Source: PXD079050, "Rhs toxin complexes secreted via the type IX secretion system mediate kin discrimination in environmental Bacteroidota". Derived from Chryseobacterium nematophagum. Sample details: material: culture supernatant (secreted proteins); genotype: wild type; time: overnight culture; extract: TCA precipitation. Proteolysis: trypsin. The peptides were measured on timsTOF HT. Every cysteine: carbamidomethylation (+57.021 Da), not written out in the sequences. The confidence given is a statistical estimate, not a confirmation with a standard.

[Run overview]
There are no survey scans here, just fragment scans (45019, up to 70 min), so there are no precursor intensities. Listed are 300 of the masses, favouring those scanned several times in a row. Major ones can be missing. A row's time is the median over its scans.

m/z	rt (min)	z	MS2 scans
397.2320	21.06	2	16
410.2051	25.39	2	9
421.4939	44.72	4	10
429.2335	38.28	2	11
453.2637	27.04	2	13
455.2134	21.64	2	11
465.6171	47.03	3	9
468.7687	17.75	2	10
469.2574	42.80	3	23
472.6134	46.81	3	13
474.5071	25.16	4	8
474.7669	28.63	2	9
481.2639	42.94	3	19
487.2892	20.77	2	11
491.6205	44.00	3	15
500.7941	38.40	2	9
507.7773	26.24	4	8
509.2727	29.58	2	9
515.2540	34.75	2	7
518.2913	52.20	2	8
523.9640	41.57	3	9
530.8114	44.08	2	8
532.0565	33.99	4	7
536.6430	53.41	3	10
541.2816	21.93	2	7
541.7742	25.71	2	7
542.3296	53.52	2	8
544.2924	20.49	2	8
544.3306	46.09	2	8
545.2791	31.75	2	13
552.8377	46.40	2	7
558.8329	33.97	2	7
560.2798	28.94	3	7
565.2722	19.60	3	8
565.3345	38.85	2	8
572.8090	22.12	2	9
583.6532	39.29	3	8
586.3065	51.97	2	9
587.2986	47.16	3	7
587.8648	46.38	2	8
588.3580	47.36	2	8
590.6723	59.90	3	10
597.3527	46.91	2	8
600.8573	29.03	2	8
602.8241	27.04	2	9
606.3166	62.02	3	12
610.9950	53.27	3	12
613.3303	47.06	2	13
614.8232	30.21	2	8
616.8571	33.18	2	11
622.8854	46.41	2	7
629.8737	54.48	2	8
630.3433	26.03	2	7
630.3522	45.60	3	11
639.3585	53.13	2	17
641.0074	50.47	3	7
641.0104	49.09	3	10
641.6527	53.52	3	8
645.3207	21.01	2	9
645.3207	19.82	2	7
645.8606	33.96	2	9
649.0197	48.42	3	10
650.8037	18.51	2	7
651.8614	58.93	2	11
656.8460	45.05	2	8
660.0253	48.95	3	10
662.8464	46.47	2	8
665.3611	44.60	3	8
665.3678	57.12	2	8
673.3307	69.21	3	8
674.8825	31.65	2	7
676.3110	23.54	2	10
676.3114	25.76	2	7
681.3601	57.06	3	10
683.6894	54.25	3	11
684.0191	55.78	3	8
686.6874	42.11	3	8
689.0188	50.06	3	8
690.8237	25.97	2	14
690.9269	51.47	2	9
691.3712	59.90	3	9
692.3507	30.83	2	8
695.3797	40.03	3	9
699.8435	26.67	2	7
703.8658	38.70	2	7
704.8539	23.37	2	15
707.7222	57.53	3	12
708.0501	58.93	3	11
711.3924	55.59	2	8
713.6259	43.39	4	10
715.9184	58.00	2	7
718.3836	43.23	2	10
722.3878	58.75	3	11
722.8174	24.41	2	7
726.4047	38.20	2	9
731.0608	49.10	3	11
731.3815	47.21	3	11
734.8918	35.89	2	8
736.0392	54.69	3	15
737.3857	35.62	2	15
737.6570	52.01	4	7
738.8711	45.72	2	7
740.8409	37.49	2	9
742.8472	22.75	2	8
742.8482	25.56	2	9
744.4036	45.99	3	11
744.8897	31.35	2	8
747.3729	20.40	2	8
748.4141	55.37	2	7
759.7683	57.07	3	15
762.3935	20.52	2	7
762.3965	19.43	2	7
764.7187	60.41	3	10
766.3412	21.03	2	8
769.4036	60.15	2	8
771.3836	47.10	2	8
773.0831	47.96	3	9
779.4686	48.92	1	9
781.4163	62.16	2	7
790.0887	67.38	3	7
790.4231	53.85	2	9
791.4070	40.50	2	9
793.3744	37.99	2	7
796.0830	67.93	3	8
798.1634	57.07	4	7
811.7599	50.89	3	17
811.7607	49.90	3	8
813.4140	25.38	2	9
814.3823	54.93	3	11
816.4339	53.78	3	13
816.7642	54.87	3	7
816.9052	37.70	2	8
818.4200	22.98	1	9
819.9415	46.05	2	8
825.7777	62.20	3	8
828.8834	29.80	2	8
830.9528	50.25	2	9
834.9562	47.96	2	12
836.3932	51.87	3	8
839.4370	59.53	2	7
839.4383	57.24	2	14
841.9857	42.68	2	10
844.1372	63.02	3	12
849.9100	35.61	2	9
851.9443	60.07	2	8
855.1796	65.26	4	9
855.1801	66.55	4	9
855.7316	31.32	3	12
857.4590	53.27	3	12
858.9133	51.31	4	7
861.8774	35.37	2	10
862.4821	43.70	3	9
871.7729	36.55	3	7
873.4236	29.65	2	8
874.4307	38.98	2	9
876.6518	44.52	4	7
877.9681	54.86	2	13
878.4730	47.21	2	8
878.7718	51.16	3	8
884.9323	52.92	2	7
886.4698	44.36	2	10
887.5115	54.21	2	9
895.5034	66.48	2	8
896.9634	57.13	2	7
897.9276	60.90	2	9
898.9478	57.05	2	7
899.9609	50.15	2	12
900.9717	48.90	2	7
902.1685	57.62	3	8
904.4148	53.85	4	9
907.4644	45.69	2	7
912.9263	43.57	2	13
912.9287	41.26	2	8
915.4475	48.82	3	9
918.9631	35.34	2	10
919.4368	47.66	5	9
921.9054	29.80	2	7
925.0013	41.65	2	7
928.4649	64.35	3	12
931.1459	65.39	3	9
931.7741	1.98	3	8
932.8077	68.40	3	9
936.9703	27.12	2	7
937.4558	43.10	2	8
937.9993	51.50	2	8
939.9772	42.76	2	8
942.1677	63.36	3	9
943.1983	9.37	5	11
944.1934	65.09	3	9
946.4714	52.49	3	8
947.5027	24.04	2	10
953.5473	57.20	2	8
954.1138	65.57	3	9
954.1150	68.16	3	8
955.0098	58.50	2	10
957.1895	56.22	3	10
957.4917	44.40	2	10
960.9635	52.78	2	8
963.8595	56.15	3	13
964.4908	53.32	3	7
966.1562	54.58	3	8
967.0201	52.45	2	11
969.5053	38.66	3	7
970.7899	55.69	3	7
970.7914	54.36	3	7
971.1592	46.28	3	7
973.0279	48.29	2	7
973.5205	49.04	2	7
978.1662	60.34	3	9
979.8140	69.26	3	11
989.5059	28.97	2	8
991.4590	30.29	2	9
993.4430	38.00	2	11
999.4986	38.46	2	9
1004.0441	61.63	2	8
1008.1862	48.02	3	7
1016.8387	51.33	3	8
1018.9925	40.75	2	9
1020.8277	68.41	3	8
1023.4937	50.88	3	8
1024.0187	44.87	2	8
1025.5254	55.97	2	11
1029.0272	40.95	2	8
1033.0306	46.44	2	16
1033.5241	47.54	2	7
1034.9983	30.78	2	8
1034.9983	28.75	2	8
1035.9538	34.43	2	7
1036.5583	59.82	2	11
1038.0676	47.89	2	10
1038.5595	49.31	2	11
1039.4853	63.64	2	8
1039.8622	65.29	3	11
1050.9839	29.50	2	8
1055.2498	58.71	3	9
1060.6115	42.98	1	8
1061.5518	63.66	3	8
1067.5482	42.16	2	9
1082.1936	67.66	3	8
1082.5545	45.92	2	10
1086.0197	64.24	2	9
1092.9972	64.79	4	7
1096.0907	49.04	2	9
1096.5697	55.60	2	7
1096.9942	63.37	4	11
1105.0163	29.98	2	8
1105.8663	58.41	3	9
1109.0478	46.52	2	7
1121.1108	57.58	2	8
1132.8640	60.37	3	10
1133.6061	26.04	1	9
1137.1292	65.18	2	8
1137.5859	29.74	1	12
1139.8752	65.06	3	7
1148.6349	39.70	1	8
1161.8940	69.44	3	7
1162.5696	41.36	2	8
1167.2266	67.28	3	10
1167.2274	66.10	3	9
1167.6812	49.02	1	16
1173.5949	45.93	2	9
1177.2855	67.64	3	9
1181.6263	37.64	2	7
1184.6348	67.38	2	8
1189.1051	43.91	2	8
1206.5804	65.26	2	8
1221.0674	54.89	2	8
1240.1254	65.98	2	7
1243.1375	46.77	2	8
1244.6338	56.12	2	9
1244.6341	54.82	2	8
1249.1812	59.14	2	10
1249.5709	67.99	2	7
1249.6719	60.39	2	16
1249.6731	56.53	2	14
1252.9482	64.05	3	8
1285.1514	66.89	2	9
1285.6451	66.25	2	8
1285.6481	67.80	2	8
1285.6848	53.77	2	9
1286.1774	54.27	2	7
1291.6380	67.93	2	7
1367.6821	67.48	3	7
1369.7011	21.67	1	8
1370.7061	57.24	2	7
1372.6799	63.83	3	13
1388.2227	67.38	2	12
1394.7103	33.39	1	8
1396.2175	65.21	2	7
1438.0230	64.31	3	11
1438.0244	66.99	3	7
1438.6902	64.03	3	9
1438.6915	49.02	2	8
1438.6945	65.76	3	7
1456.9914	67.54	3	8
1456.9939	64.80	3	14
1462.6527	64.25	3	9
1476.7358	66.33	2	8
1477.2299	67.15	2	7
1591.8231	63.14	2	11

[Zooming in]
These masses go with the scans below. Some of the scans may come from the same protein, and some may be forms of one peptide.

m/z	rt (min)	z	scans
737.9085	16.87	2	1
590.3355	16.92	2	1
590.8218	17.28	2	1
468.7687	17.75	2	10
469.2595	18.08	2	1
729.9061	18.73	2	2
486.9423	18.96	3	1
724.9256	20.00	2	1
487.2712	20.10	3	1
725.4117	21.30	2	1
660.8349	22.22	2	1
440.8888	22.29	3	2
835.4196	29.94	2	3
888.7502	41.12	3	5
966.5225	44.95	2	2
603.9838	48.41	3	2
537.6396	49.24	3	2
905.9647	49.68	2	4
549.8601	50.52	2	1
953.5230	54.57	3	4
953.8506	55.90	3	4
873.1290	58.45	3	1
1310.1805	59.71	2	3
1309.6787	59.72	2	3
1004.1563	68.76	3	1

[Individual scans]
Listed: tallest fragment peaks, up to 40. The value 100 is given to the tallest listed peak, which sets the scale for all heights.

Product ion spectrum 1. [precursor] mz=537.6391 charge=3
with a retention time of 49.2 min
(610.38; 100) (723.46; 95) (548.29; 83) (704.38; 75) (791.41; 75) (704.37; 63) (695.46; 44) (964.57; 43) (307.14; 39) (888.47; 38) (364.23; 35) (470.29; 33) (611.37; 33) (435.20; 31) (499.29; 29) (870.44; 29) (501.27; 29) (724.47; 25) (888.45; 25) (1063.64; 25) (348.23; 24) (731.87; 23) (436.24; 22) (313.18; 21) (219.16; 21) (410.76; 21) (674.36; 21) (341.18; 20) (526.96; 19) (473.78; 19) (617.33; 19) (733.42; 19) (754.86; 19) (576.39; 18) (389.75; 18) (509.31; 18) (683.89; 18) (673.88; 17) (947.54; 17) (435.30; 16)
Fragment ions:
b5	610.38
b6	723.46
y4	548.29
y7	791.41
y6	704.37
a6	695.46
b9	964.57
y2	307.14
y8	888.47
y3	435.20
y8-H2O	870.44
y9^2+	501.27
b10	1063.64
b7^2+	410.76
b9-H2O^2+	473.78
y11-H2O^2+	617.33
y12-H2O^2+	673.88
Proposed sequence: FVLHLLPSGVLQCK (confidence 99%)

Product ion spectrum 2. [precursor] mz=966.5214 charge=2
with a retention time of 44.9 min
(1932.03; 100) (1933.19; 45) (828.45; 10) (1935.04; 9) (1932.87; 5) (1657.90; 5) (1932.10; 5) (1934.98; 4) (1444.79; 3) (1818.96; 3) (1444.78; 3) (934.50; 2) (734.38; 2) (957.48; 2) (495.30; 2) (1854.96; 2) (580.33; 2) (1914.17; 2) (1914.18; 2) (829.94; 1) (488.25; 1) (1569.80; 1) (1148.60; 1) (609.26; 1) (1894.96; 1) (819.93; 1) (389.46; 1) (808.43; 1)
Fragment ions:
p	1932.03
y15^2+	828.45
y13	1444.79
y16	1818.96
y8	934.50
b4	488.25
y10	1148.60
y5	609.26
y15-NH3^2+	819.93
Proposed sequence: IYPNPAKDVIVISSMER (confidence 90%)

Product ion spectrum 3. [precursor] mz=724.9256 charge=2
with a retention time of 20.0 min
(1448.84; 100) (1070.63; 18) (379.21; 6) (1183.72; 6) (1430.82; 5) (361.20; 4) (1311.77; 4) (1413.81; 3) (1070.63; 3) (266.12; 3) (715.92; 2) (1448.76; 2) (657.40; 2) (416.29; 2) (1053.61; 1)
Fragment ions:
p	1448.84
y9	1070.63
b3	379.21
y10	1183.72
b3-H2O	361.20
y11	1311.77
b2	266.12
p-H2O^2+	715.92
y3	416.29
y9-NH3	1053.61
Proposed sequence: HQIPQSVKDKLR (confidence 90%)

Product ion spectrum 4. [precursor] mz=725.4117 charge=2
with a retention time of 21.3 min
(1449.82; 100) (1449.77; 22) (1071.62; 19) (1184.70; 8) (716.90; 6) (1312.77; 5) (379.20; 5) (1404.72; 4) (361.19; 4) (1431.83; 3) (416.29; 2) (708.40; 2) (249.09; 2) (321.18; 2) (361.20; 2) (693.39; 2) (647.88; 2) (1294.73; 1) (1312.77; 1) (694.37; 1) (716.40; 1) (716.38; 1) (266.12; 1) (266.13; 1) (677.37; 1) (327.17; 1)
Against scan 3, this peptide measures about 0.97 Da heavier. The peaks in common include that scan's b2 and b3. Moved by the same mass: that scan's y9 to 1071.62, y10 to 1184.70, y11 to 1312.77.
Fragment ions:
p	1449.82
y9	1071.62
y10	1184.70
p-NH3^2+	716.90
y11	1312.77
b3	379.20
b3-H2O	361.19
y11-H2O^2+	647.88
y11-H2O	1294.73
p-H2O^2+	716.40
b2	266.12
Proposed sequence: HQIPQ(deam)SVKDKLR (confidence 70%)

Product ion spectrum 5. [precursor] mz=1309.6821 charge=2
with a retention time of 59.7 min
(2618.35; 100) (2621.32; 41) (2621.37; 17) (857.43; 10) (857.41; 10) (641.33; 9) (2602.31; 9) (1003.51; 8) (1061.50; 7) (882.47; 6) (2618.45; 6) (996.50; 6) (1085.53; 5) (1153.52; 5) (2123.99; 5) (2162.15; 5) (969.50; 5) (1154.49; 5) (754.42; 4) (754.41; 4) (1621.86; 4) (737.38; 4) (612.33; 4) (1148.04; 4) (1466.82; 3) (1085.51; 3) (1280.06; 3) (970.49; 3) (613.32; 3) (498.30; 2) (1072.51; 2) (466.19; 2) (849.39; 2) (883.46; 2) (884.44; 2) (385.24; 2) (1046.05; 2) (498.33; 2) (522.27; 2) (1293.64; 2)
Fragment ions:
p	2618.35
y7	857.41
b6	641.33
y9	1085.53
y19	2162.15
b7	754.41
y14	1621.86
b7-NH3	737.38
y8	970.49
b8	883.46
y18^2+	1046.05
Proposed sequence: NLNDALIQ(deam)NPNLLVDIPCNELPK (confidence 35%); NLNDALIQN(deam)PNLLVDIPCNELPK (confidence 20%); NLNDALIQNPNLLVDIPCNELPK picked at isotope +1 (confidence 15%); NLNDALIQNPN(deam)LLVDIPCNELPK (confidence 15%)

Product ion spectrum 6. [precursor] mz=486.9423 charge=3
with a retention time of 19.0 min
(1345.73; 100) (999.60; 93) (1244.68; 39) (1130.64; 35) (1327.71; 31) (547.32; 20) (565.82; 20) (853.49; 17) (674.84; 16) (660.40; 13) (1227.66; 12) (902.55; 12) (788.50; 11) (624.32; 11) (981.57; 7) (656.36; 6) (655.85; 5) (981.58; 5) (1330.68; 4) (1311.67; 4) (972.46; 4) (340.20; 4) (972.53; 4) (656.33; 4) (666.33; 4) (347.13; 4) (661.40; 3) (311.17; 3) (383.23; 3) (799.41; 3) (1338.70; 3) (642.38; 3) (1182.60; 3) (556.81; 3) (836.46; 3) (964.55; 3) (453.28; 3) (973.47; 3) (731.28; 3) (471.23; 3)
Fragment ions:
y12	1345.73
y9	999.60
y11	1244.68
y10	1130.64
y12-H2O	1327.71
y5	547.32
y10^2+	565.82
y6	660.40
y11-NH3	1227.66
y8	902.55
y7	788.50
y9-H2O	981.58
PNK internal	340.20
b7	799.41
y10-H2O^2+	556.81
Proposed sequence: ITNMPNKLGTNKK (confidence 99%)

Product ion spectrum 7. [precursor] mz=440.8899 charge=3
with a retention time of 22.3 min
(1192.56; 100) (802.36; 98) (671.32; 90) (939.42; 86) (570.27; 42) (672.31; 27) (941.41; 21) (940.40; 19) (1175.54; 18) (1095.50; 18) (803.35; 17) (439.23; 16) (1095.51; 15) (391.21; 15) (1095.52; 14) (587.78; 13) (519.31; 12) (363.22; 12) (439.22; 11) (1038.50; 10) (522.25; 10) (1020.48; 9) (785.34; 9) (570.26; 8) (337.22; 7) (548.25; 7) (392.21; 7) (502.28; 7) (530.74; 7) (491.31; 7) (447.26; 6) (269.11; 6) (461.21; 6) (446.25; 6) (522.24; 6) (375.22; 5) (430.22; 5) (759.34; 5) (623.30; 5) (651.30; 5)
Fragment ions:
y10	1192.56
y6	802.36
y5	671.32
y7	939.42
y4	570.27
y10-NH3	1175.54
y3	439.23
y9	1095.51
PGVH internal	391.21
y10-H2O^2+	587.78
b5	519.31
y8	1038.50
PGVHM internal	522.25
y8-H2O	1020.48
y6-NH3	785.34
y9^2+	548.25
b5-NH3	502.28
a5	491.31
HM internal	269.11
y7-H2O^2+	461.21
PGVHMT internal	623.30
Proposed sequence: KPGVHMTMTYR (confidence 99%)

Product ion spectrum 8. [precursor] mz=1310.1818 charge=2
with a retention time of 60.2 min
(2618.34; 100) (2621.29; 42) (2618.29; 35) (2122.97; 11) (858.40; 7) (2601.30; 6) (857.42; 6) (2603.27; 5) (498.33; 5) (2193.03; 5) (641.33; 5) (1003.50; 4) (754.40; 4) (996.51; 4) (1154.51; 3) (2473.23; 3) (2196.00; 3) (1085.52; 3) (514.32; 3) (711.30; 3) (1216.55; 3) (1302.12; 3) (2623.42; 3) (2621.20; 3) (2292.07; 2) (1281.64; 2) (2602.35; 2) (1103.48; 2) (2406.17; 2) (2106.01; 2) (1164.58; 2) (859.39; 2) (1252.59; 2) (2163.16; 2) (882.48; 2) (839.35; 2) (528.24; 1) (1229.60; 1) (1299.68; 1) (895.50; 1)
Fragment ions:
p	2618.34
y7	857.42
b6	641.33
b7	754.40
b9	996.51
y9	1085.52
b8	882.48
b5	528.24
Proposed sequence: NLNDALIQNPN(deam)LLVDIPCNELPK picked at isotope +1 (confidence 60%); NLNDALIQNPNLLVDIPCN(deam)ELPK picked at isotope +1 (confidence 15%)

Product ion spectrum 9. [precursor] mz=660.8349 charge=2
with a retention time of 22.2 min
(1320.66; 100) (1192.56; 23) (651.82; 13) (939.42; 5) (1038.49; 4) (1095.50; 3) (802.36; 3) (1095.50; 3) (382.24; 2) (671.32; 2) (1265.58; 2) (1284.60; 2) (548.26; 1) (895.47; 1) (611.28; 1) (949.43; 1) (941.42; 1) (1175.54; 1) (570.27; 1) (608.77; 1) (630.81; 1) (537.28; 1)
Same neutral mass as scan 7, at another charge and at about the same time. The peaks in common include that scan's y4, y5, y6, y7, y8, y9, y9^2+ and y10.
Fragment ions:
p	1320.66
y10	1192.56
p-H2O^2+	651.82
y7	939.42
y8	1038.49
y6	802.36
y9	1095.50
b4	382.24
y5	671.32
y9^2+	548.26
y10-NH3	1175.54
y4	570.27
Proposed sequence: KPGVHMTMTYR (confidence 99%)

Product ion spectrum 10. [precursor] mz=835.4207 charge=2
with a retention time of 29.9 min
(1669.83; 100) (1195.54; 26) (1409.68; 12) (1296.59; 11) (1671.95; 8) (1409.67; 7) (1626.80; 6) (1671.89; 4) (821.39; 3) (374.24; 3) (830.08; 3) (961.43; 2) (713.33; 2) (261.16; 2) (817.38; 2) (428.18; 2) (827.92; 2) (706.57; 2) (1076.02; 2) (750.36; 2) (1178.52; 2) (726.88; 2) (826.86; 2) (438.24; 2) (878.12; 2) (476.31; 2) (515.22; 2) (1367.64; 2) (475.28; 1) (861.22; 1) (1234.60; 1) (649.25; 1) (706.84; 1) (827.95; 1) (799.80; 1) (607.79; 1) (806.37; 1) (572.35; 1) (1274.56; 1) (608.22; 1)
Fragment ions:
p	1669.83
y9	1195.54
y10	1296.59
y11	1409.67
b3	374.24
b2	261.16
y9-NH3	1178.52
y3	438.24
b5	572.35
Proposed sequence: LFITPECKNEYQK (confidence 90%)

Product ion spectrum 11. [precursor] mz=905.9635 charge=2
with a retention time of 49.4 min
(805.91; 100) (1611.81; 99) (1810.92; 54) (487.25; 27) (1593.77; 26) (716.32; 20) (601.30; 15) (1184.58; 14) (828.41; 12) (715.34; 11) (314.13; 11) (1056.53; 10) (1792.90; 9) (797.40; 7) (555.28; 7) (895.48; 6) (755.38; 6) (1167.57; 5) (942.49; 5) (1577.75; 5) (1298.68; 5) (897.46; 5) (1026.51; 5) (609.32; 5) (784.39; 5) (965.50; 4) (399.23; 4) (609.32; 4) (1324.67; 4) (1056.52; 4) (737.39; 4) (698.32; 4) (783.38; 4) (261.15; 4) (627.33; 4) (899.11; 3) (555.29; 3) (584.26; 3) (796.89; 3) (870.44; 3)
Fragment ions:
y14^2+	805.91
p	1810.92
y4	487.25
y14-NH3	1593.77
y6	716.32
y5	601.30
y10	1184.58
PTD internal	314.13
y9	1056.53
y14-NH3^2+	797.40
PTDLQ internal	555.28
b7	755.38
y10-NH3	1167.57
y8	942.49
p-NH3^2+	897.46
b6-H2O	609.32
b9-NH3	965.50
b4	399.23
b12	1324.67
b7-H2O	737.39
y6-H2O	698.32
y2	261.15
b6	627.33
y14-H2O^2+	796.89
Proposed sequence: SLPTDLQNLIN(deam)NPENK (confidence 60%); SLPTDLQN(deam)LINNPENK (confidence 20%)
Positional isomers that this scan does not fully resolve.

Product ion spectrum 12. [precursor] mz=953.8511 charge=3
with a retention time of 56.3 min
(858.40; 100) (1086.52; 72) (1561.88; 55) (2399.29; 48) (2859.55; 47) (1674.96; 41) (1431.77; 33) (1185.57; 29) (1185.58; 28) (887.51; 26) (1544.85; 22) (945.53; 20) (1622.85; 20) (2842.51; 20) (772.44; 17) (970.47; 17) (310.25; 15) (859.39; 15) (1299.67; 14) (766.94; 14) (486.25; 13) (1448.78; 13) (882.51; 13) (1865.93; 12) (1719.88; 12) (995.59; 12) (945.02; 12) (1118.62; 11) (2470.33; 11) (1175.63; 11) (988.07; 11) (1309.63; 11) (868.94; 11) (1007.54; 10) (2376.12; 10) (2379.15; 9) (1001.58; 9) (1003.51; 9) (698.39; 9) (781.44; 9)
Fragment ions:
y7	858.40
y9	1086.52
b14	1561.88
p	2859.55
b15	1674.96
b13-NH3	1431.77
y10	1185.58
b16^2+	887.51
b14-NH3	1544.85
b17^2+ 13C	945.53
y14	1622.85
b14-H2O^2+	772.44
b23-H2O^2+	1299.67
y8^2+	486.25
b13	1448.78
b8	882.51
y15-NH3	1719.88
b9	995.59
b17^2+	945.02
y15^2+	868.94
b18^2+	1001.58
b6	698.39
b14^2+	781.44
Proposed sequence: IKNLNDALIQNPNLLVDIPCN(deam)ELPK (confidence 80%)

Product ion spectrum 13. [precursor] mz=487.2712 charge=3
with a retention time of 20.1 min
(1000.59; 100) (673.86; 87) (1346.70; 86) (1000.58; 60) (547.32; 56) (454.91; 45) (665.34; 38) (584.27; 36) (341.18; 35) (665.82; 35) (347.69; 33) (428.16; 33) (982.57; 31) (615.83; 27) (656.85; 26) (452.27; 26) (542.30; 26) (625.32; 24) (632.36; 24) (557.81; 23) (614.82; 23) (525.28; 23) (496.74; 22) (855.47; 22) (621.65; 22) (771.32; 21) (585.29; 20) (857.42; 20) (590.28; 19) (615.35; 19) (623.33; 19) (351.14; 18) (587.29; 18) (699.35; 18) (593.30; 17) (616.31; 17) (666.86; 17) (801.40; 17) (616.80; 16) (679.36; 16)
Relative to scan 6, the neutral mass is about 0.99 Da heavier. The peaks in common include scan 6's y5. Shifted by that mass: scan 6's y9 to 1000.58, y12 to 1346.70.
Fragment ions:
y12^2+	673.86
y12	1346.70
y9	1000.58
y5	547.32
y12-NH3^2+	665.34
PN(deam)K internal	341.18
y9-H2O	982.57
y8^2+	452.27
y10-NH3^2+	557.81
y11-NH3^2+	614.82
y11^2+	623.33
b11^2+	593.30
Proposed sequence: ITNMPN(deam)KLGTNKK (confidence 95%)

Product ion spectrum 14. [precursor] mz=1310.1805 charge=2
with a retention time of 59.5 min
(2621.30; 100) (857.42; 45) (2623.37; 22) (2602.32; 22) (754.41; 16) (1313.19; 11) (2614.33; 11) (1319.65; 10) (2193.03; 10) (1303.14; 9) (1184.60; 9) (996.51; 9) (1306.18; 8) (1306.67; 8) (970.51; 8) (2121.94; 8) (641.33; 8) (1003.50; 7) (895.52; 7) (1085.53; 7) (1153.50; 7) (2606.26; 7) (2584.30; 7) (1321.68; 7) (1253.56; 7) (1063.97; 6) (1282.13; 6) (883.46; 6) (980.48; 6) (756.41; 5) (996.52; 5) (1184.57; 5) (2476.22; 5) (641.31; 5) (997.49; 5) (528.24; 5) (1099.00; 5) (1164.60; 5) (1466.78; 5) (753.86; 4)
Fragment ions:
y7	857.42
b7	754.41
y10	1184.60
y8	970.51
b6	641.33
y9	1085.53
b12	1321.68
b8	883.46
b9-NH3	980.48
b9	997.49
b5	528.24
Proposed sequence: NLNDALIQ(deam)NPNLLVDIPCNELPK picked at isotope +1 (confidence 85%); NLNDALIQNPN(deam)LLVDIPCNELPK picked at isotope +1 (confidence 5%)

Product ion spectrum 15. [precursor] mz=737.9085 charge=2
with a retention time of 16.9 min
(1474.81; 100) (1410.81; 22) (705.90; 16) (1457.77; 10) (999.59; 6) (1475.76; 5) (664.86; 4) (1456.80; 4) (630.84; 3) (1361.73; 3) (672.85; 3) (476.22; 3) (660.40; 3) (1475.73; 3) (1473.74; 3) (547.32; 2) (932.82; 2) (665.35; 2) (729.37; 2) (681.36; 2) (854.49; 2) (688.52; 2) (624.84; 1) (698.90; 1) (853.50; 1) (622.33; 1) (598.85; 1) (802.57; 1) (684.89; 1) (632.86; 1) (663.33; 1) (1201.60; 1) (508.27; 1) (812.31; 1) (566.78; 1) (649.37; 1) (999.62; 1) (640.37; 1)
Compared with scan 6, this peptide measures about 16.00 Da heavier. Shared peaks include that scan's y5, y6 and y9. Moved by the same mass: that scan's y12 to 1361.73.
Fragment ions:
p	1474.81
p-CH4SO^2+	705.90
y9	999.59
b12^2+	664.86
y11^2+	630.84
y12	1361.73
y12-NH3^2+	672.85
b4	476.22
y6	660.40
y5	547.32
y12^2+	681.36
y11-NH3^2+	622.33
y12-CH4SO^2+	649.37
Proposed sequence: ITNM(ox)PNKLGTNKK (confidence 90%)

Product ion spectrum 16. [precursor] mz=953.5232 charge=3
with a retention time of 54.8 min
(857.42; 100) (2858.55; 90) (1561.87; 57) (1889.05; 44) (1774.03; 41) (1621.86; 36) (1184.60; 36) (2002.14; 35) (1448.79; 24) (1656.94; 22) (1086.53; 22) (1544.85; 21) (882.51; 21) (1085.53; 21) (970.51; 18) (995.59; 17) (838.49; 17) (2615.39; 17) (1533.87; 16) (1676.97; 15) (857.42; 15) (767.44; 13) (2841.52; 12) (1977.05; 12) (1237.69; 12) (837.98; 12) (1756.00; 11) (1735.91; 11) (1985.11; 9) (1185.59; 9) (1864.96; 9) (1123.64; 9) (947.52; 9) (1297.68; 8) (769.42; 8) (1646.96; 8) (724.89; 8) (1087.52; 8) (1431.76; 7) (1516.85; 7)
Fragment ions:
y7	857.42
p	2858.55
b14	1561.87
b17	1889.05
b16	1774.03
y14	1621.86
y10	1184.60
b18	2002.14
b13	1448.79
b15-H2O	1656.94
y9 13C	1086.53
b14-NH3	1544.85
b8	882.51
y9	1085.53
y8	970.51
b9	995.59
b15^2+ 13C	838.49
b23	2615.39
a14	1533.87
y17	1977.05
b11	1237.69
b15^2+	837.98
b16-H2O	1756.00
y15	1735.91
b18-NH3	1985.11
b10	1123.64
p-H2O^3+	947.52
y11	1297.68
b7	769.42
b13^2+	724.89
b13-NH3	1431.76
Proposed sequence: IKNLNDALIQNPNLLVDIPCNELPK (confidence 99%)

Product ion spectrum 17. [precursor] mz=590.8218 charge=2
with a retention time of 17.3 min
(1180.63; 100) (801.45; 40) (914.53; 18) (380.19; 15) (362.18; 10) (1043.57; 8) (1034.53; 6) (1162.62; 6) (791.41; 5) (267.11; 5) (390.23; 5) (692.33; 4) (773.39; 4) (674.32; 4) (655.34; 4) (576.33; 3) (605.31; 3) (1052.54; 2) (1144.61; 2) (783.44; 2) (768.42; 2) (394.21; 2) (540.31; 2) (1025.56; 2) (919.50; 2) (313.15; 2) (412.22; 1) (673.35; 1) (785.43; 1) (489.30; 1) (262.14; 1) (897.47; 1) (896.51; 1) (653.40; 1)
Fragment ions:
p	1180.63
y7	801.45
y8	914.53
b3	380.19
b3-H2O	362.18
y9	1043.57
b9	1034.53
b7	791.41
b2	267.11
y3	390.23
b6	692.33
b7-H2O	773.39
b6-H2O	674.32
PQSVKD internal	655.34
y5	576.33
b5	605.31
y7-H2O	783.44
PQSVK internal	540.31
y9-H2O	1025.56
b8	919.50
PQS internal	313.15
PQSV internal	412.22
y4	489.30
y2	262.14
y8-H2O	896.51
Proposed sequence: HQ(deam)IPQSVKDK (confidence 99%)

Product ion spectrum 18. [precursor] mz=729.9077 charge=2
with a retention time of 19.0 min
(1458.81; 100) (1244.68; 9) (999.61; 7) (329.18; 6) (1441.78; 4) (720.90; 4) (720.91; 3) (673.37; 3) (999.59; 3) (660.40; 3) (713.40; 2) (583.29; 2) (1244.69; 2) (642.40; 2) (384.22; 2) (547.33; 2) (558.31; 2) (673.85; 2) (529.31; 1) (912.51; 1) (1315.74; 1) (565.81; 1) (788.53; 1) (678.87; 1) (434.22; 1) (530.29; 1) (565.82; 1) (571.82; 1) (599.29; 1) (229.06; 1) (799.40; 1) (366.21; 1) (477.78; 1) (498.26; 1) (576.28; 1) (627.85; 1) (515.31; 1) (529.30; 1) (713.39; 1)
Same neutral mass as scan 6, in a different charge state and at about the same time. The peaks in common include that scan's b7, y5, y6, y9, y10^2+ and y11.
Fragment ions:
p	1458.81
y11	1244.68
b3	329.18
p-H2O^2+	720.90
y12^2+	673.37
y9	999.59
y6	660.40
y6-H2O	642.40
y5	547.33
y5-H2O	529.31
b8	912.51
y5-NH3	530.29
y10^2+	565.82
b7	799.40
Proposed sequence: ITNMPNKLGTNKK (confidence 99%)

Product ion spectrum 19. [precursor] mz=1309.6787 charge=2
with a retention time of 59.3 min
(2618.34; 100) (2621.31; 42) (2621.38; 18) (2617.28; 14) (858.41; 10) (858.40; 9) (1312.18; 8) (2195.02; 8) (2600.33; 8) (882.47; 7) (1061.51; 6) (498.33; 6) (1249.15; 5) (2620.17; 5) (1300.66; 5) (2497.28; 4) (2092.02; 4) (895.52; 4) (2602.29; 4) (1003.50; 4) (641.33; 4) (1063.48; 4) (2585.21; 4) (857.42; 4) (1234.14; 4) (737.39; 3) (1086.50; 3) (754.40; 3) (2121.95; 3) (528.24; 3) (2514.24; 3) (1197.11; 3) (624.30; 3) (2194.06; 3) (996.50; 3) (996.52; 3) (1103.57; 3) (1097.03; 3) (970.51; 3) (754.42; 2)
Fragment ions:
p	2618.34
b8	882.47
p-H2O^2+	1300.66
b6	641.33
y7	857.42
b7-NH3	737.39
b7	754.40
b5	528.24
b6-NH3	624.30
b9	996.52
y8	970.51
Proposed sequence: NLNDALIQNPN(deam)LLVDIPCNELPK (confidence 30%); NLNDALIQNPNLLVDIPCN(deam)ELPK (confidence 30%); NLNDALIQNPNLLVDIPCNELPK picked at isotope +1 (confidence 5%)

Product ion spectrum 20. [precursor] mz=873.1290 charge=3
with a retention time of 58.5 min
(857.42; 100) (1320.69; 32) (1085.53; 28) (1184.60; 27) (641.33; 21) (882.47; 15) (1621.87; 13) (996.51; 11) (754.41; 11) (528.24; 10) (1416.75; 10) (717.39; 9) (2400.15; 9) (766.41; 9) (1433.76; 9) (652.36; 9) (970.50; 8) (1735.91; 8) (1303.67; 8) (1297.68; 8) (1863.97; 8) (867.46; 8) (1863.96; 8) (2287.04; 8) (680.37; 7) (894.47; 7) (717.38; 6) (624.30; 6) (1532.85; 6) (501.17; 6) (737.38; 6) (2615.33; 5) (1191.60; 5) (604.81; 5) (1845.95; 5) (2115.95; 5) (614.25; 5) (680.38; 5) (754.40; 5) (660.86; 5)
Against scan 16, the neutral mass is about 241.18 Da lighter. Shared peaks include that scan's y7, y8, y9, y10, y11, y14 and y15. Shifted by that mass: that scan's b7 to 528.24 (b5 here), b8 to 641.33 (b6 here), b9 to 754.41 (b7 here), b10 to 882.47 (b8 here), b11 to 996.51 (b9 here).
Fragment ions:
y7	857.42
b12	1320.69
y9	1085.53
y10	1184.60
b6	641.33
b8	882.47
y14	1621.87
b9	996.51
b7	754.41
b5	528.24
b13-NH3	1416.75
b13	1433.76
PNLLVD internal	652.36
y8	970.50
y15	1735.91
b12-NH3	1303.67
y11	1297.68
p-NH3^3+	867.46
y16	1863.96
b6-NH3	624.30
b14	1532.85
PCNE internal	501.17
b7-NH3	737.38
y16-H2O	1845.95
y13-NH3^2+	754.40
Proposed sequence: NLNDALIQNPNLLVDIPCNELPK (confidence 90%)

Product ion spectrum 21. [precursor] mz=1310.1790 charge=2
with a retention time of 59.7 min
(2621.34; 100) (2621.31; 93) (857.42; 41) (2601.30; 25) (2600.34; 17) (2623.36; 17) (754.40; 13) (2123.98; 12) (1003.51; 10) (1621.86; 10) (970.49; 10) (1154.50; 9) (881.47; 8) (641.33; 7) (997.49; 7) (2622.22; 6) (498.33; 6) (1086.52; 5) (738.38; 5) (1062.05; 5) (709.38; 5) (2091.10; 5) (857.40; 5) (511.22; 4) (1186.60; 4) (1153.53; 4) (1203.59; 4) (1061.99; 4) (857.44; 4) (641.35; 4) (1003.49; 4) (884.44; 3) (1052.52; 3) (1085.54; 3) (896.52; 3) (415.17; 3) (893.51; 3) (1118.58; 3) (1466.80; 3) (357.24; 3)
Fragment ions:
y7	857.42
b7	754.40
y14	1621.86
y8	970.49
b6	641.33
b9	997.49
y18	2091.10
b5-NH3	511.22
y9	1085.54
y3	357.24
Proposed sequence: NLNDALIQN(deam)PNLLVDIPCNELPK picked at isotope +1 (confidence 55%); NLNDALIQ(deam)NPNLLVDIPCNELPK picked at isotope +1 (confidence 35%)

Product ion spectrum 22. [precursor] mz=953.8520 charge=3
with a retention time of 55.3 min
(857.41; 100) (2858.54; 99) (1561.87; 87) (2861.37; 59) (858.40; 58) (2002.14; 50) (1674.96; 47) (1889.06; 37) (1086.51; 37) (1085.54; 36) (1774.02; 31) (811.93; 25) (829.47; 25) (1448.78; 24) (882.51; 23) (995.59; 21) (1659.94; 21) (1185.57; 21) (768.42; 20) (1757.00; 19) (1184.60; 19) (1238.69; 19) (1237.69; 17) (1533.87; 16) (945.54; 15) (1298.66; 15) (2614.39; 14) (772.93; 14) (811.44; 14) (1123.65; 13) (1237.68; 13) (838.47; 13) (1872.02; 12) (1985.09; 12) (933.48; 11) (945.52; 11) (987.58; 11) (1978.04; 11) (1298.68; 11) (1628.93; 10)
Against scan 16, this peptide measures about 0.99 Da heavier. The peaks in common include scan 16's b9, b10, b11, b13, b14, b16, b17 and b18. Moved by the same mass: that scan's y7 to 858.40, y9 to 1086.51, y10 to 1185.57, y11 to 1298.66, y17 to 1978.04.
Fragment ions:
b14	1561.87
y7	858.40
b18	2002.14
b15	1674.96
b17	1889.06
y9	1086.51
b16	1774.02
y14^2+	811.93
b15-NH3^2+	829.47
b13	1448.78
b8	882.51
b9	995.59
y10	1185.57
b16-NH3	1757.00
b11 13C	1238.69
b11	1237.69
a14	1533.87
y11	1298.66
b14-NH3^2+	772.93
b10	1123.65
b17-NH3	1872.02
b18-NH3	1985.09
y17	1978.04
Proposed sequence: IKNLNDALIQNPNLLVDIPCN(deam)ELPK (confidence 75%)

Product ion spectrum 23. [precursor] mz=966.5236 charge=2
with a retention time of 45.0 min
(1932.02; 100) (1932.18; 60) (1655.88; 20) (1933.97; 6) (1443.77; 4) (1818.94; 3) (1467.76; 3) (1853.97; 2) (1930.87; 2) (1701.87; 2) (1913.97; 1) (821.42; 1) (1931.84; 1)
Fragment ions:
p	1932.02
y15	1655.88
y16	1818.94
y7	821.42
Proposed sequence: IYPNPAKDVIVISSMER (confidence 60%)

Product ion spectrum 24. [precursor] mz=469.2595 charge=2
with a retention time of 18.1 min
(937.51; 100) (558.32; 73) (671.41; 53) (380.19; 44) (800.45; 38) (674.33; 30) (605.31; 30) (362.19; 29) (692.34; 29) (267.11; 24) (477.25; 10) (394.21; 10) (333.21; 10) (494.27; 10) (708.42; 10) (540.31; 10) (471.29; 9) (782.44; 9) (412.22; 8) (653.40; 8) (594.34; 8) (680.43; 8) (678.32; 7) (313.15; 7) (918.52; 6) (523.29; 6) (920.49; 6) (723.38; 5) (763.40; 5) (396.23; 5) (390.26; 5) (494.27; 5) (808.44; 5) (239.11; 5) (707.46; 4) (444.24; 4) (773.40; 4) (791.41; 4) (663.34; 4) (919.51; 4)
Against scan 17, this peptide measures about 243.12 Da lighter. Shared peaks include that scan's b2, b3, b5, b6 and b7. Shifted by that mass: that scan's y5 to 333.21 (y3 here), y7 to 558.32 (y5 here), y8 to 671.41 (y6 here), y9 to 800.45 (y7 here).
Fragment ions:
p	937.51
y5	558.32
y6	671.41
b3	380.19
y7	800.45
b6-H2O	674.33
b5	605.31
b3-H2O	362.19
b6	692.34
b2	267.11
b4	477.25
y3	333.21
y5-H2O	540.31
y7-H2O	782.44
PQSV internal	412.22
y6-H2O	653.40
a2	239.11
b7-H2O	773.40
b7	791.41
Proposed sequence: HQ(deam)IPQSVK (confidence 99%)

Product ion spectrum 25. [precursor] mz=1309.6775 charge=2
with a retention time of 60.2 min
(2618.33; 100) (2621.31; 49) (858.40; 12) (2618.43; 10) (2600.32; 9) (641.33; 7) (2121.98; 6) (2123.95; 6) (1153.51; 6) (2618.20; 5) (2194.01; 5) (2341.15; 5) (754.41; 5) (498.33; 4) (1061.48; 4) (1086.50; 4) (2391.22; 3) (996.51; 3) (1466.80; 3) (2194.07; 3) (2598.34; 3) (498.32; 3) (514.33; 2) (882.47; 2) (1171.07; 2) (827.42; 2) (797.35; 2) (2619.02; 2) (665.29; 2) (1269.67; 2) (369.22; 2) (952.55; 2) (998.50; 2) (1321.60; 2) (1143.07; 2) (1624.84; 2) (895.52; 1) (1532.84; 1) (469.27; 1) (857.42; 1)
Fragment ions:
p	2618.33
y7	858.40
b6	641.33
b7	754.41
y9	1086.50
y21	2391.22
b9	996.51
b8	882.47
b14	1532.84
y4-NH3	469.27
Proposed sequence: NLNDALIQNPNLLVDIPCN(deam)ELPK (confidence 45%)

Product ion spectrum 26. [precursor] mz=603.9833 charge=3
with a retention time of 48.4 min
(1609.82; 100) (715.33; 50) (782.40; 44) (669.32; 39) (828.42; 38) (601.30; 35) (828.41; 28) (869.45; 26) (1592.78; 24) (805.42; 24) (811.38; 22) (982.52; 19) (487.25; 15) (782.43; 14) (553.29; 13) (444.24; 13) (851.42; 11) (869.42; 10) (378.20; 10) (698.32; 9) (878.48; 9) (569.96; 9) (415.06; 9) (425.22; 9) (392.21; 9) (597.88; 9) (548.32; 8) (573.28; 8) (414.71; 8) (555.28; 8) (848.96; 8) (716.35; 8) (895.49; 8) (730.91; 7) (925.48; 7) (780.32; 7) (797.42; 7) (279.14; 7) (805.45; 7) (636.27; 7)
Fragment ions:
y14	1609.82
y6	715.33
PTDLQN internal	669.32
y7	828.42
y5	601.30
b8	869.45
y14-NH3	1592.78
y14^2+	805.42
y7-NH3	811.38
b9	982.52
y4	487.25
b8-H2O	851.42
y6-NH3	698.32
y7^2+	414.71
PTDLQ internal	555.28
Proposed sequence: SLPTDLQNLINNPENK (confidence 90%)

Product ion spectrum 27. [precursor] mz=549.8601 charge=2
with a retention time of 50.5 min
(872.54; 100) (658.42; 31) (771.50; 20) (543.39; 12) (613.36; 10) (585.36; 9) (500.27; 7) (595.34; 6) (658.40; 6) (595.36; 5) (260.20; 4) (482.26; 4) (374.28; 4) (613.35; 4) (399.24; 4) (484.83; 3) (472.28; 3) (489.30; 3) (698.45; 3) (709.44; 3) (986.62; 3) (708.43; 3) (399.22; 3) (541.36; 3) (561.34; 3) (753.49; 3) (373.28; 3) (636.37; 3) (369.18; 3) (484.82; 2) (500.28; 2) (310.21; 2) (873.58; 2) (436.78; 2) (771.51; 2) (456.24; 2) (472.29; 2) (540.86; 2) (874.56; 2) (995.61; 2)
Fragment ions:
y8	872.54
y6	658.42
y7	771.50
y5	543.39
b6	613.36
a6	585.36
b6-H2O	595.34
y2	260.20
b7-H2O	708.43
LDGI internal	399.22
p-NH3^2+	541.36
y7-H2O	753.49
y3	373.28
b3-H2O	310.21
y8^2+	436.78
p-H2O^2+	540.86
Proposed sequence: LITLDGIIIK (confidence 99%)

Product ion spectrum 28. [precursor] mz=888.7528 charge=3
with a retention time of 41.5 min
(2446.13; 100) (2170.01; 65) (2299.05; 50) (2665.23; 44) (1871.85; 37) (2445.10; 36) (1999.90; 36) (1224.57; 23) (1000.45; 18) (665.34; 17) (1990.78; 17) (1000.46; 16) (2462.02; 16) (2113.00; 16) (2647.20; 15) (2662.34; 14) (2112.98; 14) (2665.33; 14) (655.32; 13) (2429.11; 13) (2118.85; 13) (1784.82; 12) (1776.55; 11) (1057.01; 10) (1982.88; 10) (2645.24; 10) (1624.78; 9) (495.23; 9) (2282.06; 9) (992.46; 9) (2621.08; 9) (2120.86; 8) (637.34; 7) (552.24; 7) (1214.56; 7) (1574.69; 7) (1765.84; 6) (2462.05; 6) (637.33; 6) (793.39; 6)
Fragment ions:
y21	2446.13
y19	2170.01
y20	2299.05
y16	1871.85
y17	1999.90
y17^2+	1000.45
b6	665.34
y18	2112.98
y21-NH3	2429.11
y15	1784.82
y18^2+	1057.01
y17-NH3	1982.88
y14	1624.78
b4	495.23
y20-NH3	2282.06
a6	637.34
b5	552.24
y21-H2O^2+	1214.56
b7	793.39
Proposed sequence: AFFEGLQSCYDANNSEESKNIIK (confidence 90%)

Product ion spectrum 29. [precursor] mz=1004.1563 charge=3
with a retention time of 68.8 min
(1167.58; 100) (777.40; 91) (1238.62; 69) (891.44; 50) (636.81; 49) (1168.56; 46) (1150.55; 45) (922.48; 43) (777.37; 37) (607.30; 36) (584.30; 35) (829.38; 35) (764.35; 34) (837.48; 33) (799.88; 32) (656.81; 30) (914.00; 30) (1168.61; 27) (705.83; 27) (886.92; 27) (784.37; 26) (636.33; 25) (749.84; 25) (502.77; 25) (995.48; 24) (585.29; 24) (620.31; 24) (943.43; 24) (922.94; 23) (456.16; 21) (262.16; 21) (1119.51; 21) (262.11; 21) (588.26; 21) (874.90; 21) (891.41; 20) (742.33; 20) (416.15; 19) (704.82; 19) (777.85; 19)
Fragment ions:
y10	1167.58
y7	777.40
y11	1238.62
y8	891.44
y10-NH3	1150.55
y5	607.30
y10^2+	584.30
b15-H2O^2+	764.35
b16-H2O^2+	799.88
b18^2+	886.92
y9^2+	502.77
b9	943.43
Proposed sequence: TSFNGDLAHLVDMGSAGVAYLNGLCSNVK (confidence 90%)

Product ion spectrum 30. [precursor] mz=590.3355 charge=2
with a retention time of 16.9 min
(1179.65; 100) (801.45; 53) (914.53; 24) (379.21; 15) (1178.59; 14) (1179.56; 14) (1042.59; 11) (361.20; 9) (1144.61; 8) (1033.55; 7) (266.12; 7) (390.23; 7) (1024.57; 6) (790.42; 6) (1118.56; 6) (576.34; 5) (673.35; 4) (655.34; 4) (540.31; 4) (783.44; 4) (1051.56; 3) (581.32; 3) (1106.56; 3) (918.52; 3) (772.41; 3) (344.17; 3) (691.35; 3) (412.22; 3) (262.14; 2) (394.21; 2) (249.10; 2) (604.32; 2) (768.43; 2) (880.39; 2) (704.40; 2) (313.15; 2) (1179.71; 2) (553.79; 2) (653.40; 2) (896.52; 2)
Against scan 17, this peptide measures about 0.97 Da lighter. Shared peaks include scan 17's y2, y3, y5, y7 and y8. Moved by the same mass: scan 17's b5 to 604.32, b6 to 691.35, b7 to 790.42, b8 to 918.52, b9 to 1033.55.
Fragment ions:
p	1179.65
y7	801.45
y8	914.53
b3	379.21
y9	1042.59
b3-H2O	361.20
b9	1033.55
b2	266.12
y3	390.23
b7	790.42
y5	576.34
b6-H2O	673.35
PQSVKD internal	655.34
PQSVK internal	540.31
y7-H2O	783.44
p-H2O^2+	581.32
b8	918.52
b7-H2O	772.41
b6	691.35
PQSV internal	412.22
y2	262.14
b2-NH3	249.10
b5	604.32
y6	704.40
PQS internal	313.15
y8-H2O	896.52
Proposed sequence: HQIPQSVKDK (confidence 90%)

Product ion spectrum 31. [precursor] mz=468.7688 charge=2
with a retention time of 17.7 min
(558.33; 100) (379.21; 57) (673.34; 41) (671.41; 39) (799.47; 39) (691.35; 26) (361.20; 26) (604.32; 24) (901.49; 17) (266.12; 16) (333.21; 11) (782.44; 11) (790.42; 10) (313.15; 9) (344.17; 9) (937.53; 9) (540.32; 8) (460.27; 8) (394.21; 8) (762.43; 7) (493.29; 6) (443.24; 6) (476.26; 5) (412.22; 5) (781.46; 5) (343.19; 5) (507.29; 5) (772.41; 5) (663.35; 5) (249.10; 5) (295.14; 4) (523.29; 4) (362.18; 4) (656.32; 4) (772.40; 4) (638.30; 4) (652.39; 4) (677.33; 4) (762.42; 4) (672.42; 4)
Relative to scan 24, the neutral mass is about 0.98 Da lighter. Shared peaks include that scan's y3, y5 and y6. Moved by the same mass: scan 24's b2 to 266.12, b3 to 379.21, b4 to 476.26, b5 to 604.32, b6 to 691.35.
Fragment ions:
y5	558.33
b3	379.21
b6-H2O	673.34
y6	671.41
y7	799.47
b6	691.35
b3-H2O	361.20
b5	604.32
b2	266.12
y3	333.21
y7-NH3	782.44
b7	790.42
PQS internal	313.15
y5-H2O	540.32
a7	762.43
b4	476.26
PQSV internal	412.22
y7-H2O	781.46
b7-H2O	772.41
a6	663.35
b2-NH3	249.10
PQS-H2O internal	295.14
Proposed sequence: HQIPQSVK (confidence 99%)

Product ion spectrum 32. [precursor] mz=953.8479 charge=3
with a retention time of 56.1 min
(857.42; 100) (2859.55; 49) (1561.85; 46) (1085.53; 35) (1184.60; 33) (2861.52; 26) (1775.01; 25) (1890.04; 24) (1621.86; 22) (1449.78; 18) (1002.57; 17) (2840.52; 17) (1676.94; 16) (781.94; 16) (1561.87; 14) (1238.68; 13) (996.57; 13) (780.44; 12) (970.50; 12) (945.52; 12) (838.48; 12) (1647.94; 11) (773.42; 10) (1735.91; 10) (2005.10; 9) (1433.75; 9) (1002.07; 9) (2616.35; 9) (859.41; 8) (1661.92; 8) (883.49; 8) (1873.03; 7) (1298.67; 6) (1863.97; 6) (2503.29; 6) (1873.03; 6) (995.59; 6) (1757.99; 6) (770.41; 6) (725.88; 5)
Fragment ions:
y7	857.42
p	2859.55
y9	1085.53
y10	1184.60
b16	1775.01
b17	1890.04
y14	1621.86
b13	1449.78
b18^2+ 13C	1002.57
b14^2+	781.94
b11	1238.68
b9	996.57
y8	970.50
b17^2+	945.52
b15^2+	838.48
b14-NH3^2+	773.42
y15	1735.91
b18^2+	1002.07
b23	2616.35
b8	883.49
b17-NH3	1873.03
y16	1863.97
b22	2503.29
b16-NH3	1757.99
b7	770.41
Proposed sequence: IKNLN(deam)DALIQNPNLLVDIPCNELPK (confidence 50%); IKN(deam)LNDALIQNPNLLVDIPCNELPK (confidence 45%)
Positional isomers that this scan does not fully resolve.

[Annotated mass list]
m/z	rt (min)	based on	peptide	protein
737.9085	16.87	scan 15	ITNM(ox)PNKLGTNKK	Uncharacterized protein (A0A3M7L8Y0)
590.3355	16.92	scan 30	HQIPQSVKDK	Uncharacterized protein (A0A3M7L8Y0)
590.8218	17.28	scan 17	HQ(deam)IPQSVKDK	Uncharacterized protein (A0A3M7L8Y0)
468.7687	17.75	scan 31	HQIPQSVK	Uncharacterized protein (A0A3M7L8Y0)
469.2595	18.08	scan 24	HQ(deam)IPQSVK	Uncharacterized protein (A0A3M7L8Y0)
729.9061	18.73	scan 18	ITNMPNKLGTNKK	Uncharacterized protein (A0A3M7L8Y0)
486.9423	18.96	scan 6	ITNMPNKLGTNKK	Uncharacterized protein (A0A3M7L8Y0)
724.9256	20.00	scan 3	HQIPQSVKDKLR	Uncharacterized protein (A0A3M7L8Y0)
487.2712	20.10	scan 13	ITNMPN(deam)KLGTNKK	Uncharacterized protein (A0A3M7L8Y0)
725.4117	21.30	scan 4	HQIPQ(deam)SVKDKLR (uncertain)	Uncharacterized protein (A0A3M7L8Y0), if the peptide is right
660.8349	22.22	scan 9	KPGVHMTMTYR	Uncharacterized protein (A0A3M7L8Y0)
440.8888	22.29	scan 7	KPGVHMTMTYR	Uncharacterized protein (A0A3M7L8Y0)
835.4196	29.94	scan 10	LFITPECKNEYQK	T9SS C-terminal target domain-containing protein (A0A3M7L6F8)
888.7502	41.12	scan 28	AFFEGLQSCYDANNSEESKNIIK	Uncharacterized protein (A0A3M7L8Y0)
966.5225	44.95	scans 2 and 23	IYPNPAKDVIVISSMER	T9SS C-terminal target domain-containing protein (A0A3M7L6F8)
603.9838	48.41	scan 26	SLPTDLQNLINNPENK	Uncharacterized protein (A0A3M7L8Y0)
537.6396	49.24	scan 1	FVLHLLPSGVLQCK	purA
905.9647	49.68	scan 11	SLPTDLQNLIN(deam)NPENK (site uncertain)	Uncharacterized protein (A0A3M7L8Y0)
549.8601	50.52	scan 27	LITLDGIIIK	T9SS C-terminal target domain-containing protein (A0A3M7L6F8)
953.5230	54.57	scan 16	IKNLNDALIQNPNLLVDIPCNELPK	Uncharacterized protein (A0A3M7L8Y0)
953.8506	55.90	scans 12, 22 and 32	IKNLNDALIQNPNLLVDIPCN(deam)ELPK (uncertain)	Uncharacterized protein (A0A3M7L8Y0), if the peptide is right
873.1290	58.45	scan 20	NLNDALIQNPNLLVDIPCNELPK	Uncharacterized protein (A0A3M7L8Y0)
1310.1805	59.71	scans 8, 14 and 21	NLNDALIQ(deam)NPNLLVDIPCNELPK picked at isotope +1	Uncharacterized protein (A0A3M7L8Y0)
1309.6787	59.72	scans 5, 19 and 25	NLNDALIQNPNLLVDIPCN(deam)ELPK (only a guess)	Uncharacterized protein (A0A3M7L8Y0), if the peptide is right
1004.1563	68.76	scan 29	TSFNGDLAHLVDMGSAGVAYLNGLCSNVK	T9SS C-terminal target domain-containing protein (A0A3M7L6F8)

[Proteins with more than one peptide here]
- Scans 2, 10, 27 and 29: 4 peptides of T9SS C-terminal target domain-containing protein (D1632_11815, A0A3M7L6F8). These scans cover residues 289-317, 477-486, 508-520 and 553-569 of its 624 residues. Scan 23 may belong here too.
- Scans 3, 5, 6, 7, 9, 11, 13, 14, 15, 16, 17, 18, 20, 21, 24, 26, 28, 30, 31 and 32: 9 peptides of Uncharacterized protein (D1632_12735, A0A3M7L8Y0). These scans cover residues 190-200, 277-315, 359-383, 390-401 and 436-448 of its 635 residues. Scans 4, 8, 12, 19, 22 and 25 may belong here too.